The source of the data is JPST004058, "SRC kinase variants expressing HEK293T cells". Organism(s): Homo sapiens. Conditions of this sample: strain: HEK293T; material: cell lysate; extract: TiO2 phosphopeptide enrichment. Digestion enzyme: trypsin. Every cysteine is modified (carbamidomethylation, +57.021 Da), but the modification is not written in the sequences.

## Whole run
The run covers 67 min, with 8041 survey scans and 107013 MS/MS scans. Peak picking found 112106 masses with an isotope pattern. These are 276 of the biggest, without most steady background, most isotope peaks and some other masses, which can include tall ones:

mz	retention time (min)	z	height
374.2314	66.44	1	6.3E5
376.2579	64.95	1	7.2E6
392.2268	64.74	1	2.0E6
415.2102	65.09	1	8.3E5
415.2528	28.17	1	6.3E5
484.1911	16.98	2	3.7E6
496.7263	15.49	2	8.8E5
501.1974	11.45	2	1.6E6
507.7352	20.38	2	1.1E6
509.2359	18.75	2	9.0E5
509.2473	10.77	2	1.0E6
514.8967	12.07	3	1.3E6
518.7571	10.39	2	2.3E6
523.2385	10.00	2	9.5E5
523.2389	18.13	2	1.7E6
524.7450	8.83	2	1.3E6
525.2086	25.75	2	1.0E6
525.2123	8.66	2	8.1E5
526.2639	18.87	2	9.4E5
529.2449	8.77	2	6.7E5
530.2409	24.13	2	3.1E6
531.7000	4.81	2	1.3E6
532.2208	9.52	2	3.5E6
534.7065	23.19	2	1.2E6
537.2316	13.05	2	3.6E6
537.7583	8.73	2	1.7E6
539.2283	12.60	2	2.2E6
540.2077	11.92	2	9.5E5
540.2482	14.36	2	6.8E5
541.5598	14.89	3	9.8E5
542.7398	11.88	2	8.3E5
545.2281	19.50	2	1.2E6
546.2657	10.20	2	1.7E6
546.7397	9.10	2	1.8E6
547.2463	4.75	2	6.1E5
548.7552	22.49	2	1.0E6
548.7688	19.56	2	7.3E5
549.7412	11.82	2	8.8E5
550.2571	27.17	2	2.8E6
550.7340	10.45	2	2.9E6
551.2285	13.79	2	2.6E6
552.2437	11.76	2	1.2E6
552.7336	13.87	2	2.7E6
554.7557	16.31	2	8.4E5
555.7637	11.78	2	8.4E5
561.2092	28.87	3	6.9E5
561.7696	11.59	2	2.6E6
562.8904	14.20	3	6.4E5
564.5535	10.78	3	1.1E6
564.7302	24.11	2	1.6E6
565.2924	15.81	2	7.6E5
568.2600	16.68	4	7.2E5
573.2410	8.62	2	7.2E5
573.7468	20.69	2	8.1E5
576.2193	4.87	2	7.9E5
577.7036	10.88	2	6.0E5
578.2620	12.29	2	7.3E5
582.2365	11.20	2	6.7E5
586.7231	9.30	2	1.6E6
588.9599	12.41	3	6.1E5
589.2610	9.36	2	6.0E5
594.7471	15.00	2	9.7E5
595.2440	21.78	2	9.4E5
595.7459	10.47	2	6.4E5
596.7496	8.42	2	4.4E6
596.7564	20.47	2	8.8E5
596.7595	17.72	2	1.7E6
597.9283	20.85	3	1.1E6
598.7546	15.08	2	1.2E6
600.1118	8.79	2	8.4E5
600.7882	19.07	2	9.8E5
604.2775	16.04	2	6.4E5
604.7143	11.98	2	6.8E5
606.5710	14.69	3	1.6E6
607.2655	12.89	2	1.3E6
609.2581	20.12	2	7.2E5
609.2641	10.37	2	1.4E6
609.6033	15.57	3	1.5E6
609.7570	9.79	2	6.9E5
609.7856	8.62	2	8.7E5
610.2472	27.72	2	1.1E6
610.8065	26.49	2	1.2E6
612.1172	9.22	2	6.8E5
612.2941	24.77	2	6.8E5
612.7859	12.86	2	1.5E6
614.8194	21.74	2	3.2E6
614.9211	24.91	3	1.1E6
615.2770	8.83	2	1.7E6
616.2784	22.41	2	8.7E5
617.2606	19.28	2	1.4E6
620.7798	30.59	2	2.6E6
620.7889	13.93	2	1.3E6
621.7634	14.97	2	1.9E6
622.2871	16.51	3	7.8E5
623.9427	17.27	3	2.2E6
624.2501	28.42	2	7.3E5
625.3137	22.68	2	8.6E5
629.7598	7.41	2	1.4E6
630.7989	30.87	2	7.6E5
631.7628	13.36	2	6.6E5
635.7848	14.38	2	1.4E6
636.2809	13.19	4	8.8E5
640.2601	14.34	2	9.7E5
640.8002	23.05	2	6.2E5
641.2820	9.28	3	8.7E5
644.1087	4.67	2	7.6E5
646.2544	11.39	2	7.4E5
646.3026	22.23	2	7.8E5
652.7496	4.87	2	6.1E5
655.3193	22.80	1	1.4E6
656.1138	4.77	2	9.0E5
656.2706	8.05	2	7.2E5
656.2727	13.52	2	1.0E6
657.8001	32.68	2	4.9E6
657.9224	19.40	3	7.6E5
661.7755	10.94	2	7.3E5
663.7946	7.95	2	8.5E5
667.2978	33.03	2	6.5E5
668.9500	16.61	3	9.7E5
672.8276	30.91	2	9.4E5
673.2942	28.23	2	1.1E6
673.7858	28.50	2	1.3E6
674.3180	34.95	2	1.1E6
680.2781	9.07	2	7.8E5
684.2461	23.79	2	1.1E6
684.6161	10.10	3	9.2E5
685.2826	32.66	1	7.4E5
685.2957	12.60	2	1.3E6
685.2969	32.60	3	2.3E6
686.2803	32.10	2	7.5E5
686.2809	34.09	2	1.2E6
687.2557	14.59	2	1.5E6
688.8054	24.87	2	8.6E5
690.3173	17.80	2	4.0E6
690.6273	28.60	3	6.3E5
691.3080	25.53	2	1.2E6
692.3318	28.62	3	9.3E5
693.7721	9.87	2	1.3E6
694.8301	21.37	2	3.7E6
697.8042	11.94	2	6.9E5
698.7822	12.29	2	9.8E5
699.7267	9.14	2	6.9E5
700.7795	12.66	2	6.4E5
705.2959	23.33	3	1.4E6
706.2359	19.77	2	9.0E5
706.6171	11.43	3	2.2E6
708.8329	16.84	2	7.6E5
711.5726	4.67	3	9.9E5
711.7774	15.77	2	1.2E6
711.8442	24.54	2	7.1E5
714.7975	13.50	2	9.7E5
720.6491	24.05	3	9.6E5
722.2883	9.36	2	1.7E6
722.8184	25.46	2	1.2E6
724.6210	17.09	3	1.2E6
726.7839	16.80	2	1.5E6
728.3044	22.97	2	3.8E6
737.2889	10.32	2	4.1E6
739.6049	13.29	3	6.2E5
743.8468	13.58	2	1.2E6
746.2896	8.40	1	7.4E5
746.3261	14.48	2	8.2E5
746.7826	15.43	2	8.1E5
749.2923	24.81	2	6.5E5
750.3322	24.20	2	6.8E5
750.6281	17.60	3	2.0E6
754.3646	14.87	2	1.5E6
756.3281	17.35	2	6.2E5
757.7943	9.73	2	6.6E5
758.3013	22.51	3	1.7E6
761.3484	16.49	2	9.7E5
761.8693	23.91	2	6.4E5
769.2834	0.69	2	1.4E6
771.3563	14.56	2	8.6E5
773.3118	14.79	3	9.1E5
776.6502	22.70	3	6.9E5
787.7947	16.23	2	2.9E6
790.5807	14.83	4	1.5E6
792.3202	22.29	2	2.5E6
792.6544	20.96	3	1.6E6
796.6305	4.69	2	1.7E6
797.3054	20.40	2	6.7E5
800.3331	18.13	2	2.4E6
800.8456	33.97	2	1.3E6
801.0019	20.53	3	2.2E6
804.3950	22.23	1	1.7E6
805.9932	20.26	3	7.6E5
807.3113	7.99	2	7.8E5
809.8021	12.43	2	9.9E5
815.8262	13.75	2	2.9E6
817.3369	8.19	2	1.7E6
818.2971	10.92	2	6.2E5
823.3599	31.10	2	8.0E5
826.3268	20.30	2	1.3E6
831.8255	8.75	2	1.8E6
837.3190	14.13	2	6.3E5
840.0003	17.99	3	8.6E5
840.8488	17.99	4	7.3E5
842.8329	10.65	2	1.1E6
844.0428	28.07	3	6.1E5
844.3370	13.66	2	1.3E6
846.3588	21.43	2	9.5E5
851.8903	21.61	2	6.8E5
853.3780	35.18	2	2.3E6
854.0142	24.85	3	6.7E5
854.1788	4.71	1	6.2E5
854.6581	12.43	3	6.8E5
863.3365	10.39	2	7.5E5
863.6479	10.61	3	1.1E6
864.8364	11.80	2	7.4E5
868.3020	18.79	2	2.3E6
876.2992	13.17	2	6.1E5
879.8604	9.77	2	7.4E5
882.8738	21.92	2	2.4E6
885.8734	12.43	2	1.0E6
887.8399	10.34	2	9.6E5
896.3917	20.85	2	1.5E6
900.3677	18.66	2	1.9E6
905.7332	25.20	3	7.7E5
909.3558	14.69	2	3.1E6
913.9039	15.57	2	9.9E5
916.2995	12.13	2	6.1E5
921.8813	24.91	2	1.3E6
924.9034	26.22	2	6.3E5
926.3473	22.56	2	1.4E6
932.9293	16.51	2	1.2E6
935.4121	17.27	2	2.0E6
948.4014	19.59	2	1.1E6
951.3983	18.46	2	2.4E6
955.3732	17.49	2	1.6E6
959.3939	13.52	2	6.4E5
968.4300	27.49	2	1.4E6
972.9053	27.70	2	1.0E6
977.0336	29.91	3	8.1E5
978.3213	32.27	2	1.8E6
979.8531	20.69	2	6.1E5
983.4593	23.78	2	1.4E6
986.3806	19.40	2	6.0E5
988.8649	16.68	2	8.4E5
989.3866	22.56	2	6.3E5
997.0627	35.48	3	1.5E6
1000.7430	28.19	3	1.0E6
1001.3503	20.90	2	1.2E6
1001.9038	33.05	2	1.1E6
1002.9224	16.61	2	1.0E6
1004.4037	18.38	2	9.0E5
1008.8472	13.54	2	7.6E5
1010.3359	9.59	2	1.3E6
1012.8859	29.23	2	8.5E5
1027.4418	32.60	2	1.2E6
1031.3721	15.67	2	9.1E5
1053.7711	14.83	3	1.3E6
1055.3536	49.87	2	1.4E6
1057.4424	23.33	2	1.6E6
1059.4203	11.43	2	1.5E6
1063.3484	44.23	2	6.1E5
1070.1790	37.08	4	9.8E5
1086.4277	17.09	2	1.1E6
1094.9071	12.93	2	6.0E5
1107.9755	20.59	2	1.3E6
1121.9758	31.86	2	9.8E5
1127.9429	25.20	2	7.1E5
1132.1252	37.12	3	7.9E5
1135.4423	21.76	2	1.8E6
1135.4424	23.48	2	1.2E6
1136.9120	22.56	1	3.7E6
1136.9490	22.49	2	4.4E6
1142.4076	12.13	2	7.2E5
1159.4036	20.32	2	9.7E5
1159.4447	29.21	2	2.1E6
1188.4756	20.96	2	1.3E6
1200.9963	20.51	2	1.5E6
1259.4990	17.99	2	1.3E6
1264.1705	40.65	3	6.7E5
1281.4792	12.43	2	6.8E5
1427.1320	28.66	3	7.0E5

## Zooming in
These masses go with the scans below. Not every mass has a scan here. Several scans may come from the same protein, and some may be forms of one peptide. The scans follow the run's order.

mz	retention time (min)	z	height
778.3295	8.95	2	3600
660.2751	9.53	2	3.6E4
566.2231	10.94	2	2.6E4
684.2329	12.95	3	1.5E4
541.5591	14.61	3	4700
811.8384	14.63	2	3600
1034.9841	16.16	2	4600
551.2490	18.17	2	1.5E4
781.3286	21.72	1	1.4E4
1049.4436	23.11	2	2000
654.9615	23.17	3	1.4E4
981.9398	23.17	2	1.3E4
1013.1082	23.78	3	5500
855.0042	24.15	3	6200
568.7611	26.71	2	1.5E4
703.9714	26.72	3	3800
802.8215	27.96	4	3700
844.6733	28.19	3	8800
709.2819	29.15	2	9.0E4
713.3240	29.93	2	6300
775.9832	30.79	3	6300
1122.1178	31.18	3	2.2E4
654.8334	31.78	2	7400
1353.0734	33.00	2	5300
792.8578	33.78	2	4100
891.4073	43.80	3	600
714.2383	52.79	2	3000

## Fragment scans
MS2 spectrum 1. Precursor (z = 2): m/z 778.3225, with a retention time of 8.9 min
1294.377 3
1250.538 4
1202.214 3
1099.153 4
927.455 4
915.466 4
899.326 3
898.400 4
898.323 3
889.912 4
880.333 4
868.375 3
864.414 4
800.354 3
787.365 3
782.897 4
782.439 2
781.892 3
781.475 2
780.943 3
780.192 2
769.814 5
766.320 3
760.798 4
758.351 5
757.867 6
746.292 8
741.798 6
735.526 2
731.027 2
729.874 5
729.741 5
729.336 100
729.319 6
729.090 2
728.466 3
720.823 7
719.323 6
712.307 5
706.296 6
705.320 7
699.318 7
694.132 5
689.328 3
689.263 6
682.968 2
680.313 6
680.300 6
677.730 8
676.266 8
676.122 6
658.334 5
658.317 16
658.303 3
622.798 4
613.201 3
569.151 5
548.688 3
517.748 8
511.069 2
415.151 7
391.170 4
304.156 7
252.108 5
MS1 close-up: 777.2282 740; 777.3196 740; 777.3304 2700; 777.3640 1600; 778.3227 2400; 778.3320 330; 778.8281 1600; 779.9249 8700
Ion assignments: y2 +ER (304.156), y5 +PQE (658.317), y6 +E (787.365), y7 +K (915.466), y12(2+) (622.798), y13(2+) +S[Phospho] (706.296), b10 (898.323), b10-98 (800.354), b10-18 (880.333), prec-98(2+) (729.336), prec-17(2+) (769.814)
Plausible peptides:
  SGS[Phospho]GGGSAKEPQEER, 0.65
  S[Phospho]GSGGGSAKEPQEER, 0.20
  other, 0.15

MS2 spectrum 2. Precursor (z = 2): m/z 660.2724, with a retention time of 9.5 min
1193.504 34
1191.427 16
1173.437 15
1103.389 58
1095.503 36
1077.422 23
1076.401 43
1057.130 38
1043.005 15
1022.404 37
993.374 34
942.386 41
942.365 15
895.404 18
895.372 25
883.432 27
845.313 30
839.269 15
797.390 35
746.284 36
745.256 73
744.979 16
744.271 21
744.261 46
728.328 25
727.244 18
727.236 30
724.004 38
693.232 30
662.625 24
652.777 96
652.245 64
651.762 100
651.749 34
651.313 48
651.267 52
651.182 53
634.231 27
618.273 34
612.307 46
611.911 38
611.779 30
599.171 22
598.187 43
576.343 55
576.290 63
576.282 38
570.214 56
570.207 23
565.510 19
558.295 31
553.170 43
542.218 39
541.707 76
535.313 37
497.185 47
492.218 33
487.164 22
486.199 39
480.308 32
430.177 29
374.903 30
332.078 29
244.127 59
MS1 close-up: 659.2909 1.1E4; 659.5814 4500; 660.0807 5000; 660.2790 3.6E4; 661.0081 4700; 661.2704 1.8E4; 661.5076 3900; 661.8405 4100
Ion assignments: y5 (576.282), y8 +Y[Phospho]EQ (1076.401), y9 +D (1191.427), b2 +KD (244.127), b3 +Y[Phospho] (487.164), b5 +EQ (744.261), b7 +PT (942.365), b9 +CA (1173.437), b4-18 (598.187), b4-17 (599.171), b5-17 (727.236), prec-18(2+) (651.267), prec-17(2+) (651.762), internal PTCA (430.177)
Plausible peptides:
  KDY[Phospho]EQPTCAK, 0.99

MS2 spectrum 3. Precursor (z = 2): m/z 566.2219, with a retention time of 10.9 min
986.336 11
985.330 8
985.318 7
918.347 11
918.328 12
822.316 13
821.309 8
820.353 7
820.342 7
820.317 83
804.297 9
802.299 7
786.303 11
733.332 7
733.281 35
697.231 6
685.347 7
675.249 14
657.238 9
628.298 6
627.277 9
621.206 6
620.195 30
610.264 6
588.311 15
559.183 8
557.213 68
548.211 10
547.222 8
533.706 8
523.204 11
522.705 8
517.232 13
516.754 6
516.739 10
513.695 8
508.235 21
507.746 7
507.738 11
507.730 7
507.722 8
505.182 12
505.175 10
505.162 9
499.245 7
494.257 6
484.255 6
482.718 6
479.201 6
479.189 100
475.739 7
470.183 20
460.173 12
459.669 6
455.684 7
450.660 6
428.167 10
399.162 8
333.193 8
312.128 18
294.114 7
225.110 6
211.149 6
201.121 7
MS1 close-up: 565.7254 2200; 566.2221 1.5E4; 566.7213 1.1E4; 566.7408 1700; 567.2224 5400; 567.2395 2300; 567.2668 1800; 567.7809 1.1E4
Ion assignments: y3 +Y[Phospho]DK (505.175), y4 +D (620.195), y5 +L (733.281), y6 +S (820.317), y7(2+) +H (479.189), y8(2+) +S (522.705), b3 +SSH (312.128), b4 +S (399.162), b6 +LD (627.277), b8 +Y[Phospho]D (985.330), y6-18 (802.299), y7-18(2+) (470.183), y8-18(2+) (513.695), b3-18 (294.114), prec-98(2+) (517.232), prec-18(2+) (557.213), internal SLDY[Phospho] (559.183)
Plausible peptides:
  SSHSLDY[Phospho]DK, 0.99

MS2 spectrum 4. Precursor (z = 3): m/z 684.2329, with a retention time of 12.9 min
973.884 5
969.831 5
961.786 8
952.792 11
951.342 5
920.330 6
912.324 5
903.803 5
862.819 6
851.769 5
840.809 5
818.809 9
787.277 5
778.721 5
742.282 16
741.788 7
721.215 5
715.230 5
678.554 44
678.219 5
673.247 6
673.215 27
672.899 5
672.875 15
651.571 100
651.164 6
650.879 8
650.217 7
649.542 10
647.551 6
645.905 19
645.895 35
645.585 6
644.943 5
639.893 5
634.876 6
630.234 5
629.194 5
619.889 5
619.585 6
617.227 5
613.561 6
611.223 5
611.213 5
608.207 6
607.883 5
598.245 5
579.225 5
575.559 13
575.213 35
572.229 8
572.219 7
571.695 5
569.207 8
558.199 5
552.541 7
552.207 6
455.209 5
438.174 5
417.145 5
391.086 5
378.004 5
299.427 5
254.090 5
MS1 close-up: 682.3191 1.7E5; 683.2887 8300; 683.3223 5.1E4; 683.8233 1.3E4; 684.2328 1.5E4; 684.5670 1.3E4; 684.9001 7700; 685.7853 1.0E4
Ion assignments: y4 (575.213), y6(2+) +HY (438.174), y8(2+) +HM (572.229), y10(2+) +SD (673.247), y11(2+) +H (741.788), y13(3+) +GD (552.207), b15(2+) (952.792), y4-17 (558.199), y13-18(2+) (818.809), b6-98 (608.207), b15-98(2+) (903.803), prec-98(3+) (651.571), prec-18(3+) (678.219), prec-17(3+) (678.554), y13(3+)+i (552.541)
Plausible peptides:
  NDS[Phospho]GDHSDHMHYY[Phospho]QGK, 0.60
  NDS[Phospho]GDHSDHMHY[Phospho]YQGK, 0.15
  NDSGDHS[Phospho]DHMHYY[Phospho]QGK, 0.10
  other, 0.15

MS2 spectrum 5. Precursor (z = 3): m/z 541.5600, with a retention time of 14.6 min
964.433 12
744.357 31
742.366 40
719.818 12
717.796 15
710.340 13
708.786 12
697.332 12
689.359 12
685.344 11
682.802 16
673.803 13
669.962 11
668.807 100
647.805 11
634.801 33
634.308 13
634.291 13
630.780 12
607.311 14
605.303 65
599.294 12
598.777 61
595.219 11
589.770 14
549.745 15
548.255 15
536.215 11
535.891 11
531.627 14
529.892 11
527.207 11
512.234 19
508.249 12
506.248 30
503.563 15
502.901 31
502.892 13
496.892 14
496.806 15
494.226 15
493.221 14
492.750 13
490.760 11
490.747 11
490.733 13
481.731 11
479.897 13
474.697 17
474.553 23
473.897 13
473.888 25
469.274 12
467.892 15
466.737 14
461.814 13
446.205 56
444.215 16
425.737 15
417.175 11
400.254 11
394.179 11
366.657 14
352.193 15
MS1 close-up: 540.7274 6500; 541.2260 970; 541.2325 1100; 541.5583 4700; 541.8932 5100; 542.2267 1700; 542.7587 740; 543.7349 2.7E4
Ion assignments: y4 (506.248), y5 +V (605.303), y6 +H (742.366), y8(2+) +TH (490.747), y9(2+) +D (548.255), y10(2+) +T (598.777), y11(2+) +A (634.291), y12(2+) +S[Phospho] (717.796), y8-18(2+) (481.731), y10-18(2+) (589.770), y12-98(2+) (668.807), y12-18(2+) (708.786), prec-17(3+) (535.891)
Plausible peptides:
  STS[Phospho]ATDTHHVEMAR, 0.95

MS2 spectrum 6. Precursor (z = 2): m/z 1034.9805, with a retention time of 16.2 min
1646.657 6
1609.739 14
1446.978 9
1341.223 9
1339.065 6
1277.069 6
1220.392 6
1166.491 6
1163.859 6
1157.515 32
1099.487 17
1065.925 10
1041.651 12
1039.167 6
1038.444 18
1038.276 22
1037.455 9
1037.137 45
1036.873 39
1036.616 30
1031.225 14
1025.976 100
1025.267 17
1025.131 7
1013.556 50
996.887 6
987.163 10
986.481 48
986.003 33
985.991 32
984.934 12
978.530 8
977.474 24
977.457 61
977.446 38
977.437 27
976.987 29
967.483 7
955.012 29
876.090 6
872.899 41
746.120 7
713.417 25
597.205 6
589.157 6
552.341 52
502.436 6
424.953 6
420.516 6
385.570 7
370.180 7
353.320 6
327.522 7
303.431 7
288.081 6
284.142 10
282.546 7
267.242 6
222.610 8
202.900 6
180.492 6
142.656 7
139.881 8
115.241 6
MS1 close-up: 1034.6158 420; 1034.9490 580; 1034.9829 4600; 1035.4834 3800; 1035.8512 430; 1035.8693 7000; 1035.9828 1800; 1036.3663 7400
Ion assignments: y6 (713.417), y8 +PS[Phospho] (977.457), b6 (552.341), b16 (1609.739), prec-98(2+) (985.991), prec-18(2+) (1025.976)
Plausible peptides:
  VKPVGAAGGSST[Phospho]PS[Phospho]PRPSTR, 0.25
  VKPVGAAGGSST[Phospho]PSPRPS[Phospho]TR, 0.10
  VKPVGAAGGS[Phospho]STPS[Phospho]PRPSTR, 0.05
  VKPVGAAGGSS[Phospho]TPS[Phospho]PRPSTR, 0.05
  other, 0.55

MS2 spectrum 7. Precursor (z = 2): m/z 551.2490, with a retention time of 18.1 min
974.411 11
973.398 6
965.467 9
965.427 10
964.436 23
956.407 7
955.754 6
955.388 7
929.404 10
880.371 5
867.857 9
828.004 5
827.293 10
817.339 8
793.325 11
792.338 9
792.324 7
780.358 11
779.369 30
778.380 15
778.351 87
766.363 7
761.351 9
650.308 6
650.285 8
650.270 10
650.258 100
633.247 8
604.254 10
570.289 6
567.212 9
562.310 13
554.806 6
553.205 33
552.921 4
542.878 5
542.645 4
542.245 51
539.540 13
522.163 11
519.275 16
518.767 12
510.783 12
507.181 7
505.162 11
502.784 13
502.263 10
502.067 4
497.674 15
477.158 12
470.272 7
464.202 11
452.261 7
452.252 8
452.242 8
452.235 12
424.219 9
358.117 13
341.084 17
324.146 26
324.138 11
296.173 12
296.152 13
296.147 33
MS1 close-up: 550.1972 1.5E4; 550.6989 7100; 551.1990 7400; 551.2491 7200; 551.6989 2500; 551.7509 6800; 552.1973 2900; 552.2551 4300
Ion assignments: y3 +Y[Phospho]YK (553.205), y4 +P (650.258), y5 +K (778.351), y6 +W (964.436), b2 +HW (324.146), b3 +K (452.242), b5 +PY[Phospho] (792.324), b6 +Y (955.388), a2 (296.152), prec-98(2+) (502.263), prec-18(2+) (542.245)
Plausible peptides:
  HWKPY[Phospho]YK, 0.80
  HWKPYY[Phospho]K, 0.15

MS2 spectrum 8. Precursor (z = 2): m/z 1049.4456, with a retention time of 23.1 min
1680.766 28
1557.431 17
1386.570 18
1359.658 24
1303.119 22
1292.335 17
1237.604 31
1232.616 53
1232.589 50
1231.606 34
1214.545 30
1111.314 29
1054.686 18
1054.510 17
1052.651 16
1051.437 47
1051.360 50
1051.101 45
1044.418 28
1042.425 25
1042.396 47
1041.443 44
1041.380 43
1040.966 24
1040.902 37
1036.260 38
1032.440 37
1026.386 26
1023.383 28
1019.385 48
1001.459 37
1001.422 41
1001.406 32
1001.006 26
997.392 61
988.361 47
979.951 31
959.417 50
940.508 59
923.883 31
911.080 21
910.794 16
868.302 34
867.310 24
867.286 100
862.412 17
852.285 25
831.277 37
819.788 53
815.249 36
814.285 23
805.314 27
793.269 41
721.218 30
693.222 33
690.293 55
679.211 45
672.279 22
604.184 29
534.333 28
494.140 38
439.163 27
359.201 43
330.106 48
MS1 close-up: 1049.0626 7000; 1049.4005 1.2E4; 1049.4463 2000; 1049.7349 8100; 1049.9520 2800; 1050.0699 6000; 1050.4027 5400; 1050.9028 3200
Ion assignments: y7 (862.412), y11 (1231.606), y13 +GA (1359.658), b8 (867.286), b10 +PS (1051.360), y11-17 (1214.545), b6-18 (721.218), prec-17(2+) (1040.902)
Plausible peptides:
  GSYY[Phospho]STGAPSGQTELSQER, 0.35
  GSY[Phospho]YSTGAPSGQTELSQER, 0.20
  other, 0.45

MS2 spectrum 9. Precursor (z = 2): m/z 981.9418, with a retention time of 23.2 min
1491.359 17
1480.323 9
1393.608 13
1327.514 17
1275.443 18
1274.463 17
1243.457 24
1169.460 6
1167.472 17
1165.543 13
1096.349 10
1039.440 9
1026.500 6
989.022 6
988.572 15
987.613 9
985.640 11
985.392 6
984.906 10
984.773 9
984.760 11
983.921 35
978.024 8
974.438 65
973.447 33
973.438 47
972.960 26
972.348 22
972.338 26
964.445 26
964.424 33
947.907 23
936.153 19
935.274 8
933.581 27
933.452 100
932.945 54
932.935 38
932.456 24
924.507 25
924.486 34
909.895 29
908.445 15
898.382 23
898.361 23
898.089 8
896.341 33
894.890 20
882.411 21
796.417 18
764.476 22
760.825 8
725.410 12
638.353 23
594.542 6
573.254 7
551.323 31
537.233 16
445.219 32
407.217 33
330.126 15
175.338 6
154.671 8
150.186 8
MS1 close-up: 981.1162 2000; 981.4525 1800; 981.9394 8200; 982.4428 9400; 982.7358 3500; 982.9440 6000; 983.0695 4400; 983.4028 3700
Ion assignments: y4 (551.323), y5 +S (638.353), y7 +AS (796.417), y9 +GA (924.486), y14(2+) (760.825), b11 (1167.472), y12-98 (1165.543), prec-98(2+) (932.945), prec-17(2+) (973.438), prec-98(2+)+i (933.452)
Plausible peptides:
  AEIEEKGS[Phospho]DGAASSYQLK, 0.90

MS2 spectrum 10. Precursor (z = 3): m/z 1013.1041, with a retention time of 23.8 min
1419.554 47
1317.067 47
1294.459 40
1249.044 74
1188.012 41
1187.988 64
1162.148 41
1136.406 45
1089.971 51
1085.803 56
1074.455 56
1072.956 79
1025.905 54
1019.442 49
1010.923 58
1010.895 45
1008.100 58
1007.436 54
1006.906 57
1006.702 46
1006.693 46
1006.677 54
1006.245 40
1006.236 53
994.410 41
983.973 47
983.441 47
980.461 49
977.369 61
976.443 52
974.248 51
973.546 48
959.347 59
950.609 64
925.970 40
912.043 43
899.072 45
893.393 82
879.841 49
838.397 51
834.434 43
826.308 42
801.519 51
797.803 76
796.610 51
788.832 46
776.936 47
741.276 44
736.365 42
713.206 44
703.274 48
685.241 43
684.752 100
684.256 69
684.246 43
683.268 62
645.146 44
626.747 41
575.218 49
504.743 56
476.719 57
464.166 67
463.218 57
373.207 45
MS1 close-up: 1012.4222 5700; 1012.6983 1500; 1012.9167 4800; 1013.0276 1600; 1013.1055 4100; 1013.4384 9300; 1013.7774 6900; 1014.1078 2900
Ion assignments: y8 (893.393), y20(2+) (1019.442), b21(2+) (1072.956), b23(2+) +TE (1188.012), y20-17(2+) (1010.923), b15-98(2+) (736.365), prec-98(3+) (980.461), prec-17(3+) (1007.436)
Plausible peptides:
  TTPDHAPLS[Phospho]PQSSVASSGSEQTEEQGSSR, 0.10
  TT[Phospho]PDHAPLSPQSSVASSGSEQTEEQGSSR, 0.10
  T[Phospho]TPDHAPLSPQSSVASSGSEQTEEQGSSR, 0.10
  other, 0.70

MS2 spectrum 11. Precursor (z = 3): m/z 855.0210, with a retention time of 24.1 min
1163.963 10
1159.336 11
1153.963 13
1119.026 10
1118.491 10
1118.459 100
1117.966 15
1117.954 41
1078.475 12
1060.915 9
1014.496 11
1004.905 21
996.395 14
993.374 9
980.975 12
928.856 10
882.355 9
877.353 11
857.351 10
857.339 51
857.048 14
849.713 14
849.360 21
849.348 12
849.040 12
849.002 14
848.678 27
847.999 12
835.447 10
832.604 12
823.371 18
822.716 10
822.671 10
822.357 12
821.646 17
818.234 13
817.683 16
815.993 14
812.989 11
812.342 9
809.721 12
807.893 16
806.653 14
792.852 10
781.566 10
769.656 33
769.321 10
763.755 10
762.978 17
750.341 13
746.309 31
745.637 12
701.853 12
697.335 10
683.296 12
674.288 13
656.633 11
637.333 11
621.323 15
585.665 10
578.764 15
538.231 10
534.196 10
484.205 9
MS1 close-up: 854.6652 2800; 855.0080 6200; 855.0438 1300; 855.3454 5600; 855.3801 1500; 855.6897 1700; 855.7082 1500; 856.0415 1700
Ion assignments: y18(2+) (1004.905), y20(2+) +PE (1117.954), y21(3+) +A (769.321), b7 (683.296), b8 +E (812.342), y11-98(2+) (578.764), y18-17(2+) (996.395), y19-17(2+) (1060.915), prec-98(3+) (822.357), prec-18(3+) (849.002), prec-17(3+) (849.348), y20(2+)+i (1118.459)
Plausible peptides:
  GAEAPEQEAPEEALGHSSCSS[Phospho]PSR, 0.35
  GAEAPEQEAPEEALGHSSCS[Phospho]SPSR, 0.10
  GAEAPEQEAPEEALGHSS[Phospho]CSSPSR, 0.05
  GAEAPEQEAPEEALGHSSCSSPS[Phospho]R, 0.05
  other, 0.45

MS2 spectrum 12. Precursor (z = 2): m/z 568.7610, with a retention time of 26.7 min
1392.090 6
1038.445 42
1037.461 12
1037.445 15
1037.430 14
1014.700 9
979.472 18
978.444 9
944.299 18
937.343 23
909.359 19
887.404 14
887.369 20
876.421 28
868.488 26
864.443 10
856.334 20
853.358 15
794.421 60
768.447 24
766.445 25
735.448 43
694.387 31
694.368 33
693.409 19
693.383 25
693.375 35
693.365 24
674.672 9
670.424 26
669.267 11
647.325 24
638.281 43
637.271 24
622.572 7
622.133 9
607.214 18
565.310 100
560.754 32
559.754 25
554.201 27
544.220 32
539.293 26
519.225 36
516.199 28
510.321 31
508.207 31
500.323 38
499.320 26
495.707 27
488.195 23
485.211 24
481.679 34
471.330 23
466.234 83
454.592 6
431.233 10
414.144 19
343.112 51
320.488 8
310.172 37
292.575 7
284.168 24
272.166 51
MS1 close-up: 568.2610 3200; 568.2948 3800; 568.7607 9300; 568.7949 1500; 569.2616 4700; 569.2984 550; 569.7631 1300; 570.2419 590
Ion assignments: y2 +HK (284.168), y3 +F (431.233), y5 +YV (693.375), y6 +T (794.421), y7 +Y[Phospho] (1037.445), y7(2+) (519.225), b2 +VY[Phospho] (343.112), b4 +TY (607.214), b6 +VF (853.358), b7(2+) +H (495.707), prec-18(2+) (559.754)
Plausible peptides:
  VY[Phospho]TYVFHK, 0.99

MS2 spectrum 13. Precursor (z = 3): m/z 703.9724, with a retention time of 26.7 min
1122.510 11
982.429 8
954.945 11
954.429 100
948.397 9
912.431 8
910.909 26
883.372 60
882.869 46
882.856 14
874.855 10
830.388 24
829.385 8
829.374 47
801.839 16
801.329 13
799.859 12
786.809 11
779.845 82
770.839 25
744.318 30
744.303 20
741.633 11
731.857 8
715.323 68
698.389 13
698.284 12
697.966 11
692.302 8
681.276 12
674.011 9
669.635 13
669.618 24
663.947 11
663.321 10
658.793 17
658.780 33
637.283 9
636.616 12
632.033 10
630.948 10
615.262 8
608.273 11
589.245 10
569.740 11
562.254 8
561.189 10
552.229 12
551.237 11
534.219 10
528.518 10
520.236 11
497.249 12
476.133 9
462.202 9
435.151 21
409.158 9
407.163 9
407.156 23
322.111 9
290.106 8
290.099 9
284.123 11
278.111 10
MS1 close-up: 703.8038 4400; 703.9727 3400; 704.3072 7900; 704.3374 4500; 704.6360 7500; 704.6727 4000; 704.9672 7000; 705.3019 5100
Ion assignments: y7(2+) (551.237), y8(2+) +Q (615.262), y9(2+) +S (658.780), y10(2+) +L (715.323), y11(2+) +E (779.845), y12(2+) +V (829.374), y13(2+) +Y (910.909), y14(2+) +S (954.429), y14(3+) (636.616), b3 +SDS (290.099), b5 +YV (552.229), b6 +E (681.276), y11-18(2+) (770.839), b4-18 (435.151), b5-18 (534.219), prec-18(3+) (697.966), prec-17(3+) (698.284)
Plausible peptides:
  SDSYVELSQY[Phospho]RDQHFR, 0.99

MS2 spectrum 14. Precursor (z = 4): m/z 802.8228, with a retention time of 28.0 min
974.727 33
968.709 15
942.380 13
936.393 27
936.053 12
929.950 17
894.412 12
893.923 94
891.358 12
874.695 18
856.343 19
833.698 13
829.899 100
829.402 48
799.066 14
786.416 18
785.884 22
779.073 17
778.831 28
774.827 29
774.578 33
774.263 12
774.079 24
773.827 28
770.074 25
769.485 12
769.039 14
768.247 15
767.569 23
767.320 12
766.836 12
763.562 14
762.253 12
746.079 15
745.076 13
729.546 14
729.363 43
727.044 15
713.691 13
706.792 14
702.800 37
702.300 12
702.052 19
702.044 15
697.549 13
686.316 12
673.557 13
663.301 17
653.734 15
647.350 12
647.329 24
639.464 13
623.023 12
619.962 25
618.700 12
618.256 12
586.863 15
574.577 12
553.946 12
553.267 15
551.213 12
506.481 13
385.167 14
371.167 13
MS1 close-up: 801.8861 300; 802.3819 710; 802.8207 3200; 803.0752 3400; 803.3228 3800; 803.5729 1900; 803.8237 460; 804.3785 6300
Ion assignments: y11(2+) (647.329), y13(2+) +NY (785.884), y14(2+) +S (829.402), y14(3+) (553.267), y15(2+) +E (893.923), y16(3+) +A (619.962), b4 (385.167), b7 +S[Phospho]TD (768.247), b9-98 (856.343)
Plausible peptides:
  GTEPS[Phospho]TDGETS[Phospho]EAESNYSVSEHHDTILR, 0.30
  GTEPS[Phospho]TDGET[Phospho]SEAESNYSVSEHHDTILR, 0.10
  GTEPST[Phospho]DGETS[Phospho]EAESNYSVSEHHDTILR, 0.10
  GT[Phospho]EPSTDGETS[Phospho]EAESNYSVSEHHDTILR, 0.10
  other, 0.40

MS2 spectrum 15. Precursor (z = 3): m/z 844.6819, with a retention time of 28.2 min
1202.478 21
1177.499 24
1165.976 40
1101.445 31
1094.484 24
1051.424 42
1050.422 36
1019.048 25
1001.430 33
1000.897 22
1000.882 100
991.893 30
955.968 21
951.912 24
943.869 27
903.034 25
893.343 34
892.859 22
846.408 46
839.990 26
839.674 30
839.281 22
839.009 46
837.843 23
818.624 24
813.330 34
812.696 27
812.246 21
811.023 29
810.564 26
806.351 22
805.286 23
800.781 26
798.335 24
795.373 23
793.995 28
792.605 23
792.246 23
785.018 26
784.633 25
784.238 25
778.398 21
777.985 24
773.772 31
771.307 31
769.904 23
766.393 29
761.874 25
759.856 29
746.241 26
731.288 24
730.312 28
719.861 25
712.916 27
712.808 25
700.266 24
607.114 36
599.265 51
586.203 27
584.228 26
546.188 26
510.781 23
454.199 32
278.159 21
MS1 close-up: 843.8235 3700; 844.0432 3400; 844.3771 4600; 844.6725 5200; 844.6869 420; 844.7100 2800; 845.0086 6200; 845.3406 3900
Ion assignments: y9(2+) (584.228), y15(2+) (892.859), y17(2+) +DT (1000.882), y18(2+) +V (1050.422), y17-98(2+) (951.912), y17-18(2+) (991.893), y18-98(2+) (1001.430), b7-18 (730.312), b20-17(2+) (1101.445), prec-17(3+) (839.009)
Plausible peptides:
  MAETVDTSEMVNGATEQRTS[Phospho]S[Phospho]K, 0.15
  MAETVDTSEMVNGAT[Phospho]EQRTSS[Phospho]K, 0.10
  MAETVDTSEMVNGAT[Phospho]EQRTS[Phospho]SK, 0.10
  MAETVDTSEMVNGATEQRT[Phospho]SS[Phospho]K, 0.05
  other, 0.60

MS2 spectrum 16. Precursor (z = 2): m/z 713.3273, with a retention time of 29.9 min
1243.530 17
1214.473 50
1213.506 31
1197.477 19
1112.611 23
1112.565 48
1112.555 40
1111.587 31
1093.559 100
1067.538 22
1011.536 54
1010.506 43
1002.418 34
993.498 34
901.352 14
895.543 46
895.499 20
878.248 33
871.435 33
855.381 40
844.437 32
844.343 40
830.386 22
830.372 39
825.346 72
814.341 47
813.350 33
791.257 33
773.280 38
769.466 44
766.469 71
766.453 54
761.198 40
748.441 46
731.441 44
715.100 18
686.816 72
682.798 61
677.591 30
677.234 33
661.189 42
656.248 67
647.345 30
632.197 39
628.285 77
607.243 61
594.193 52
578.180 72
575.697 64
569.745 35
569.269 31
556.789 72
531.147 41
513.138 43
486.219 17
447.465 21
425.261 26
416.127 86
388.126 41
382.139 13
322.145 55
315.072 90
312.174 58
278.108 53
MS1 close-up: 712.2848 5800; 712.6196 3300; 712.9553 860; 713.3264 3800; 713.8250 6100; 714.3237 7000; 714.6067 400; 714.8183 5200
Ion assignments: y2 +HR (312.174), y3 +L (425.261), y6 +LVE (766.453), y7 +E (895.499), y9 +TD (1111.587), b2 +AY[Phospho] (315.072), b3 +T (416.127), b4 +D (531.147), b6 +EL (773.280), y6-18 (748.441), y8-17 (993.498), y9-18 (1093.559), b4-18 (513.138), a3 (388.126)
Plausible peptides:
  AY[Phospho]TDELVELHR, 0.99

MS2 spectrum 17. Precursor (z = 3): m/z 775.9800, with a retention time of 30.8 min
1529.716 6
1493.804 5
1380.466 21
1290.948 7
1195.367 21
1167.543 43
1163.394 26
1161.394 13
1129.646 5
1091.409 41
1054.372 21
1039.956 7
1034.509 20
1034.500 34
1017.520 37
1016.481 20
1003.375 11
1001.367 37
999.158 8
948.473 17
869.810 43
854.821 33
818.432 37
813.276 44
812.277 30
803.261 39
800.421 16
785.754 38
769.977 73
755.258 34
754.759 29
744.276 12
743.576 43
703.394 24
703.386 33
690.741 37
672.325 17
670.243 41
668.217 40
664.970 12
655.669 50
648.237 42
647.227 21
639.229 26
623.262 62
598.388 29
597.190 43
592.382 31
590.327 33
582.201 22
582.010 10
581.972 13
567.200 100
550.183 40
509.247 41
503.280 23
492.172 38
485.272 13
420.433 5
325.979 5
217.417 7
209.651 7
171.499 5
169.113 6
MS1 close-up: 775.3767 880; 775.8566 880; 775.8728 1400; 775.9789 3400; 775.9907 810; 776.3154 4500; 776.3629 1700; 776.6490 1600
Ion assignments: y4 (503.280), y6 +LS (703.394), y7 +D (818.432), y9 +SE (1034.500), b7 (1001.367), b8 +C (1161.394), b11(2+) +MSE (754.759), b12(2+) +D (812.277), y4-18 (485.272), y7-18 (800.421), y9-18 (1016.481), y9-17(2+) (509.247), b7-18(2+) (492.172), b12-18(2+) (803.261), prec-18(3+) (769.977), b11(2+)+i (755.258)
Plausible peptides:
  VDREY[Phospho]EECMSEDLSENIK, 0.90

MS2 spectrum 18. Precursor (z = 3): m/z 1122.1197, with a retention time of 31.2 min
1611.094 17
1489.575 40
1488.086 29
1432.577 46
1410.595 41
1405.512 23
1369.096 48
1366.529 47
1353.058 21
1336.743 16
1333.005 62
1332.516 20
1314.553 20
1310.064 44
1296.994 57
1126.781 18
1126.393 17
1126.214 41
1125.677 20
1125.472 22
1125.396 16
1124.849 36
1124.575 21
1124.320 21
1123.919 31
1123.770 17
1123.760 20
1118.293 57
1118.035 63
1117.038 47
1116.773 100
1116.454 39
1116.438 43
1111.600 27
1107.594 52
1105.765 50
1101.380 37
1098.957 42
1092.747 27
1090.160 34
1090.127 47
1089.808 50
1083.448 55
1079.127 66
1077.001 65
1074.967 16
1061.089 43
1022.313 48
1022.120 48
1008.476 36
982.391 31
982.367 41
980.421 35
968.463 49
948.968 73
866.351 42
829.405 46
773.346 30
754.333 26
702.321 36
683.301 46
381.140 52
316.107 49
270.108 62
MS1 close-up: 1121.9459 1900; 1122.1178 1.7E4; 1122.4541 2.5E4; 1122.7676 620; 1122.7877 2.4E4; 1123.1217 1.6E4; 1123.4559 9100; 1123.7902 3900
Ion assignments: y7 (829.405), y11 (1405.512), y16(2+) (982.367), y21(2+) (1296.994), y22(2+) +A (1332.516), b12 (1314.553), b18(2+) (980.421), b24(2+) (1366.529), b26(2+) +QD (1488.086), b7-18 (683.301), b8-18 (754.333), prec-17(3+) (1116.438), prec-17(3+)+i (1116.773)
Plausible peptides:
  EGETQGVAFEHESPADFQNS[Phospho]QS[Phospho]PVQDQDK, 0.85
  other, 0.15

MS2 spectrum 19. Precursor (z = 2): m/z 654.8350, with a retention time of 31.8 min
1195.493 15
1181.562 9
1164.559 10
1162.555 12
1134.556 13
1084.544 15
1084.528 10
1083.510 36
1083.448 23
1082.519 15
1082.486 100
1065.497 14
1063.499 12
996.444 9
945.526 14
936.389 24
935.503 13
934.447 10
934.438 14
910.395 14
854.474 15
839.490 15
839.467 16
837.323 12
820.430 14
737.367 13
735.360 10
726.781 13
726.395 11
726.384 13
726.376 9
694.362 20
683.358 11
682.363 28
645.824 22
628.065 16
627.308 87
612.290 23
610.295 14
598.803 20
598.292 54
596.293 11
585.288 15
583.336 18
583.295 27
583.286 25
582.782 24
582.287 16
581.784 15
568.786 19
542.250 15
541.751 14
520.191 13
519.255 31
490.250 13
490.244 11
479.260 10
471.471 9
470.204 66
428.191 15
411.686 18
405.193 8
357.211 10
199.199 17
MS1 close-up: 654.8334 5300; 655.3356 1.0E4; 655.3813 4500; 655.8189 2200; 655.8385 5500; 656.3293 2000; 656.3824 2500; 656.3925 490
Ion assignments: y4 (490.250), y5 +H (627.308), y6 +V (726.376), y7 +I (839.467), y8 +Y[Phospho] (1082.486), y8(2+) (541.751), y9(2+) +I (598.292), b3 +IIY[Phospho] (470.204), b4 +I (583.286), b5 +V (682.363), b7 +HD (934.447), b8 +E (1063.499), b9 +V (1162.555), b9(2+) (581.784), y3-18 (357.211), a9 (1134.556), prec-18(2+) (645.824), y8(2+)+i (542.250), b9(2+)+i (582.287)
Plausible peptides:
  IIY[Phospho]IVHDEVK, 0.99

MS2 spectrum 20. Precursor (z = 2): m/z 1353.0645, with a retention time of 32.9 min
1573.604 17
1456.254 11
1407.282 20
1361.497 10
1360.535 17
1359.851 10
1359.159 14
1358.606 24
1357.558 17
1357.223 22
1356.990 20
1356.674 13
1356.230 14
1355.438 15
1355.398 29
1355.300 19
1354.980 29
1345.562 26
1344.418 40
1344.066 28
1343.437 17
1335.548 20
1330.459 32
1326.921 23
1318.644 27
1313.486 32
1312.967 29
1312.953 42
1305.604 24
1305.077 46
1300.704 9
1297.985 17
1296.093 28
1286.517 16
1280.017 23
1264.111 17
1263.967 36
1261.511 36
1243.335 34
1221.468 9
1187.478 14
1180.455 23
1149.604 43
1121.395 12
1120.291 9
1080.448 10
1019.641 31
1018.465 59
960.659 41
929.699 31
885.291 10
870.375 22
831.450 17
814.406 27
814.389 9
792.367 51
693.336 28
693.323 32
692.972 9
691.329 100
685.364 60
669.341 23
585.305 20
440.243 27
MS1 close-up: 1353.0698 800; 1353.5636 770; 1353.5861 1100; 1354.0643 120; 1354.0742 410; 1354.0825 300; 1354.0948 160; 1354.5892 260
Ion assignments: y7 (691.329), y8 +T (792.367), y10 +PE (1018.465), y12 +TS[Phospho] (1286.517), y15 +ADT (1573.604), b5 (585.305), b7 +VF (831.450), y24-18(2+) (1280.017), b7-17 (814.406), prec-18(2+) (1344.066)
Plausible peptides:
  QSQIQVFEDGADTTS[Phospho]PETPDSSASK, 0.85
  QSQIQVFEDGADTT[Phospho]SPETPDSSASK, 0.05

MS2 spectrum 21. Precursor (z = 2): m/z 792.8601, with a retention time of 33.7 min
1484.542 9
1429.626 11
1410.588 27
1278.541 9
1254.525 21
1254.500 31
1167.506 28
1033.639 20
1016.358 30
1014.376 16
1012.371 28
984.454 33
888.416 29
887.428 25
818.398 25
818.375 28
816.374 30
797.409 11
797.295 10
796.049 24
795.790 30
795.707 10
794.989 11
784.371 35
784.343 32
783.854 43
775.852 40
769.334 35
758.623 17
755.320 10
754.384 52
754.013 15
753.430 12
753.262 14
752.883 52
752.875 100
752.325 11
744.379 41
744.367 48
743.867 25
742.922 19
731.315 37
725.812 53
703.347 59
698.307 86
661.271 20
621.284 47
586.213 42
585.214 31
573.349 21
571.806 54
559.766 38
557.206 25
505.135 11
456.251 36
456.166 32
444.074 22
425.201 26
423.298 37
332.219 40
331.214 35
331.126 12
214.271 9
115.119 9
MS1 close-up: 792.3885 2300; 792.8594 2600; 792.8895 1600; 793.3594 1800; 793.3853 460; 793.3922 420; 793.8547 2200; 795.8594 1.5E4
Ion assignments: y2 +RR (331.214), y4 +LE (573.349), y5 +Y[Phospho] (816.374), y6 +A (887.428), b4 (456.166), b5 +E (585.214), b6 +L (698.307), b7 +A (769.334), b8 +Y[Phospho] (1012.371), b10 +LE (1254.500), b11 +R (1410.588), b7-17 (752.325), prec-98(2+) (743.867), prec-18(2+) (783.854), prec-17(2+) (784.343)
Plausible peptides:
  [Gln->pyro-Glu]-QSEQELAY[Phospho]LERR, 0.99

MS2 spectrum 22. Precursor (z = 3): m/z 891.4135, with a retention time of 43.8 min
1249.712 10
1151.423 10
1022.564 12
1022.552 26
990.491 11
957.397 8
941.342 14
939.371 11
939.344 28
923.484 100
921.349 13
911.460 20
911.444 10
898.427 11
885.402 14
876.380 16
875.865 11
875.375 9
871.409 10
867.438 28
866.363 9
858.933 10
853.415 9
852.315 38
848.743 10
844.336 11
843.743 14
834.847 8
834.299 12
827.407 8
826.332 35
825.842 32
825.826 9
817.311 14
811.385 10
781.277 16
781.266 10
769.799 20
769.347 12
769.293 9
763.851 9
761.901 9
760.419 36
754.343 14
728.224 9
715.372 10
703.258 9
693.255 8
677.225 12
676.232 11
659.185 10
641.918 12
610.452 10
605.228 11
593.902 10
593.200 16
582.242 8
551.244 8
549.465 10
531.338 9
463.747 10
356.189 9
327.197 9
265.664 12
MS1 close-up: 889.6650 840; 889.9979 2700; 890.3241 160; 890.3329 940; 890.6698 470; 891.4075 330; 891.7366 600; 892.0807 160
Ion assignments: y6 (760.419), y7 +Y (923.484), y8 +V (1022.552), y15(2+) (867.438), b5 (593.200), b7 +TS (781.277), b8 +A (852.315), b9 +S (939.344), b11 +PD (1151.423), y15-17(2+) (858.933), b6-18 (676.232), b8-98 (754.343), b8-18 (834.299), prec-18(3+) (885.402)
Plausible peptides:
  QAS[Phospho]PETSASPDGSQNLVYETELLR, 0.90

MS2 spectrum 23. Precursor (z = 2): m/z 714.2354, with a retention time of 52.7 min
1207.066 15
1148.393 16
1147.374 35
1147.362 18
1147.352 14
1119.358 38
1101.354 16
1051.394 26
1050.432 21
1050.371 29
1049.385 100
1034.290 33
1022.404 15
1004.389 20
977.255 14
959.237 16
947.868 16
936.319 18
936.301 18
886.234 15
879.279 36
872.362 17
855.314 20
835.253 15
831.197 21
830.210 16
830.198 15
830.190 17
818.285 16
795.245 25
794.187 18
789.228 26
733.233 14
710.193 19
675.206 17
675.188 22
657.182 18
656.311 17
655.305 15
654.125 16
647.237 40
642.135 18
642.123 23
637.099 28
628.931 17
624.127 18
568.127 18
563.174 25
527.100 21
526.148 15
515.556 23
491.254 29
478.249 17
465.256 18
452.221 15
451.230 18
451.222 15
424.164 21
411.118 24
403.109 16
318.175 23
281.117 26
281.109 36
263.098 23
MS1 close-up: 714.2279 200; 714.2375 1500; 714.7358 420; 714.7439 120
Ion assignments: y2 +FD (281.109), y4 +GL (451.222), y6 +GF (655.305), b4 (527.100), b5 +D (642.123), b7 +MG (830.190), b8 +F (977.255), b9 +G (1034.290), b10 +L (1147.362), y2-18 (263.098), b6-98 (675.188), b8-98 (879.279), b8-18 (959.237), b9-98 (936.301), b10-98 (1049.385), a10 (1119.358)
Plausible peptides:
  ES[Phospho]DDDMGFGLFD, 0.99

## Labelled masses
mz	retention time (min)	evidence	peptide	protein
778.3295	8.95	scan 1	SGS[Phospho]GGGSAKEPQEER (site uncertain)	WNK1
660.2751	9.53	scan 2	KDY[Phospho]EQPTCAK	TASOR
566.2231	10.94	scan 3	SSHSLDY[Phospho]DK	TASOR
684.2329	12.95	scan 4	NDS[Phospho]GDHSDHMHYY[Phospho]QGK (site uncertain)	RBM6
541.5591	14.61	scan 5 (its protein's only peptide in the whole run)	STS[Phospho]ATDTHHVEMAR	BCKDK (rests on one peptide)
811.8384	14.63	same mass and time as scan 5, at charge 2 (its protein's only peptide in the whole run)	STS[Phospho]ATDTHHVEMAR	BCKDK (rests on one peptide)
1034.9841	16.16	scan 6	VKPVGAAGGSST[Phospho]PS[Phospho]PRPSTR (only a guess)	KLRG2, if the peptide is right
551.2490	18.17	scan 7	HWKPY[Phospho]YK (site uncertain)	HEXIM1
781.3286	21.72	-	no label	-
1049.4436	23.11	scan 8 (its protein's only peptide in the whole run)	GSYY[Phospho]STGAPSGQTELSQER (only a guess)	AHDC1, if the peptide is right (rests on one peptide)
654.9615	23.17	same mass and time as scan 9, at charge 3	AEIEEKGS[Phospho]DGAASSYQLK	DCTN1
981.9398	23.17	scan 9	AEIEEKGS[Phospho]DGAASSYQLK	DCTN1
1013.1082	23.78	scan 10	TTPDHAPLS[Phospho]PQSSVASSGSEQTEEQGSSR (only a guess)	SAMD4B, if the peptide is right
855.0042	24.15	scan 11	GAEAPEQEAPEEALGHSSCSS[Phospho]PSR (only a guess)	SLX4, if the peptide is right
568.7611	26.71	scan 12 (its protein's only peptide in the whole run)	VY[Phospho]TYVFHK	WDR19 (rests on one peptide)
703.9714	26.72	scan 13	SDSYVELSQY[Phospho]RDQHFR	NCBP2
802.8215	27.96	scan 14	GTEPS[Phospho]TDGETS[Phospho]EAESNYSVSEHHDTILR (only a guess)	DNTTIP2, if the peptide is right
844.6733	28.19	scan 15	MAETVDTSEMVNGATEQRTS[Phospho]S[Phospho]K (only a guess)	SPTBN1, if the peptide is right
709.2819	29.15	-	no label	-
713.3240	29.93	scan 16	AY[Phospho]TDELVELHR	MLLT1
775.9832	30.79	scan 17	VDREY[Phospho]EECMSEDLSENIK	NDC80
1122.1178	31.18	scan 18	EGETQGVAFEHESPADFQNS[Phospho]QS[Phospho]PVQDQDK	RBM6
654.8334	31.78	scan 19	IIY[Phospho]IVHDEVK	PSMA3
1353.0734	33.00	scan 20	QSQIQVFEDGADTTS[Phospho]PETPDSSASK (site uncertain)	DCTN1
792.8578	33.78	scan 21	[Gln->pyro-Glu]-QSEQELAY[Phospho]LERR	RBM6
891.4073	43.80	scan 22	QAS[Phospho]PETSASPDGSQNLVYETELLR	GOLGB1
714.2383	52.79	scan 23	ES[Phospho]DDDMGFGLFD	RPLP2 (or a close relative)

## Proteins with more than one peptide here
- Scans 2 and 3: 2 peptides of Protein TASOR (TASOR, Q9UK61). These scans cover residues 670-678 and 823-832 of its 1670 residues.
- Scans 4, 18 and 21: 3 peptides of RNA-binding protein 6 (RBM6, P78332). These scans cover residues 341-369, 744-759 and 992-1003 of its 1123 residues.
- Scans 9 and 20: 2 peptides of Dynactin subunit 1 (DCTN1, Q14203). These scans cover residues 91-115 and 344-361 of its 1278 residues.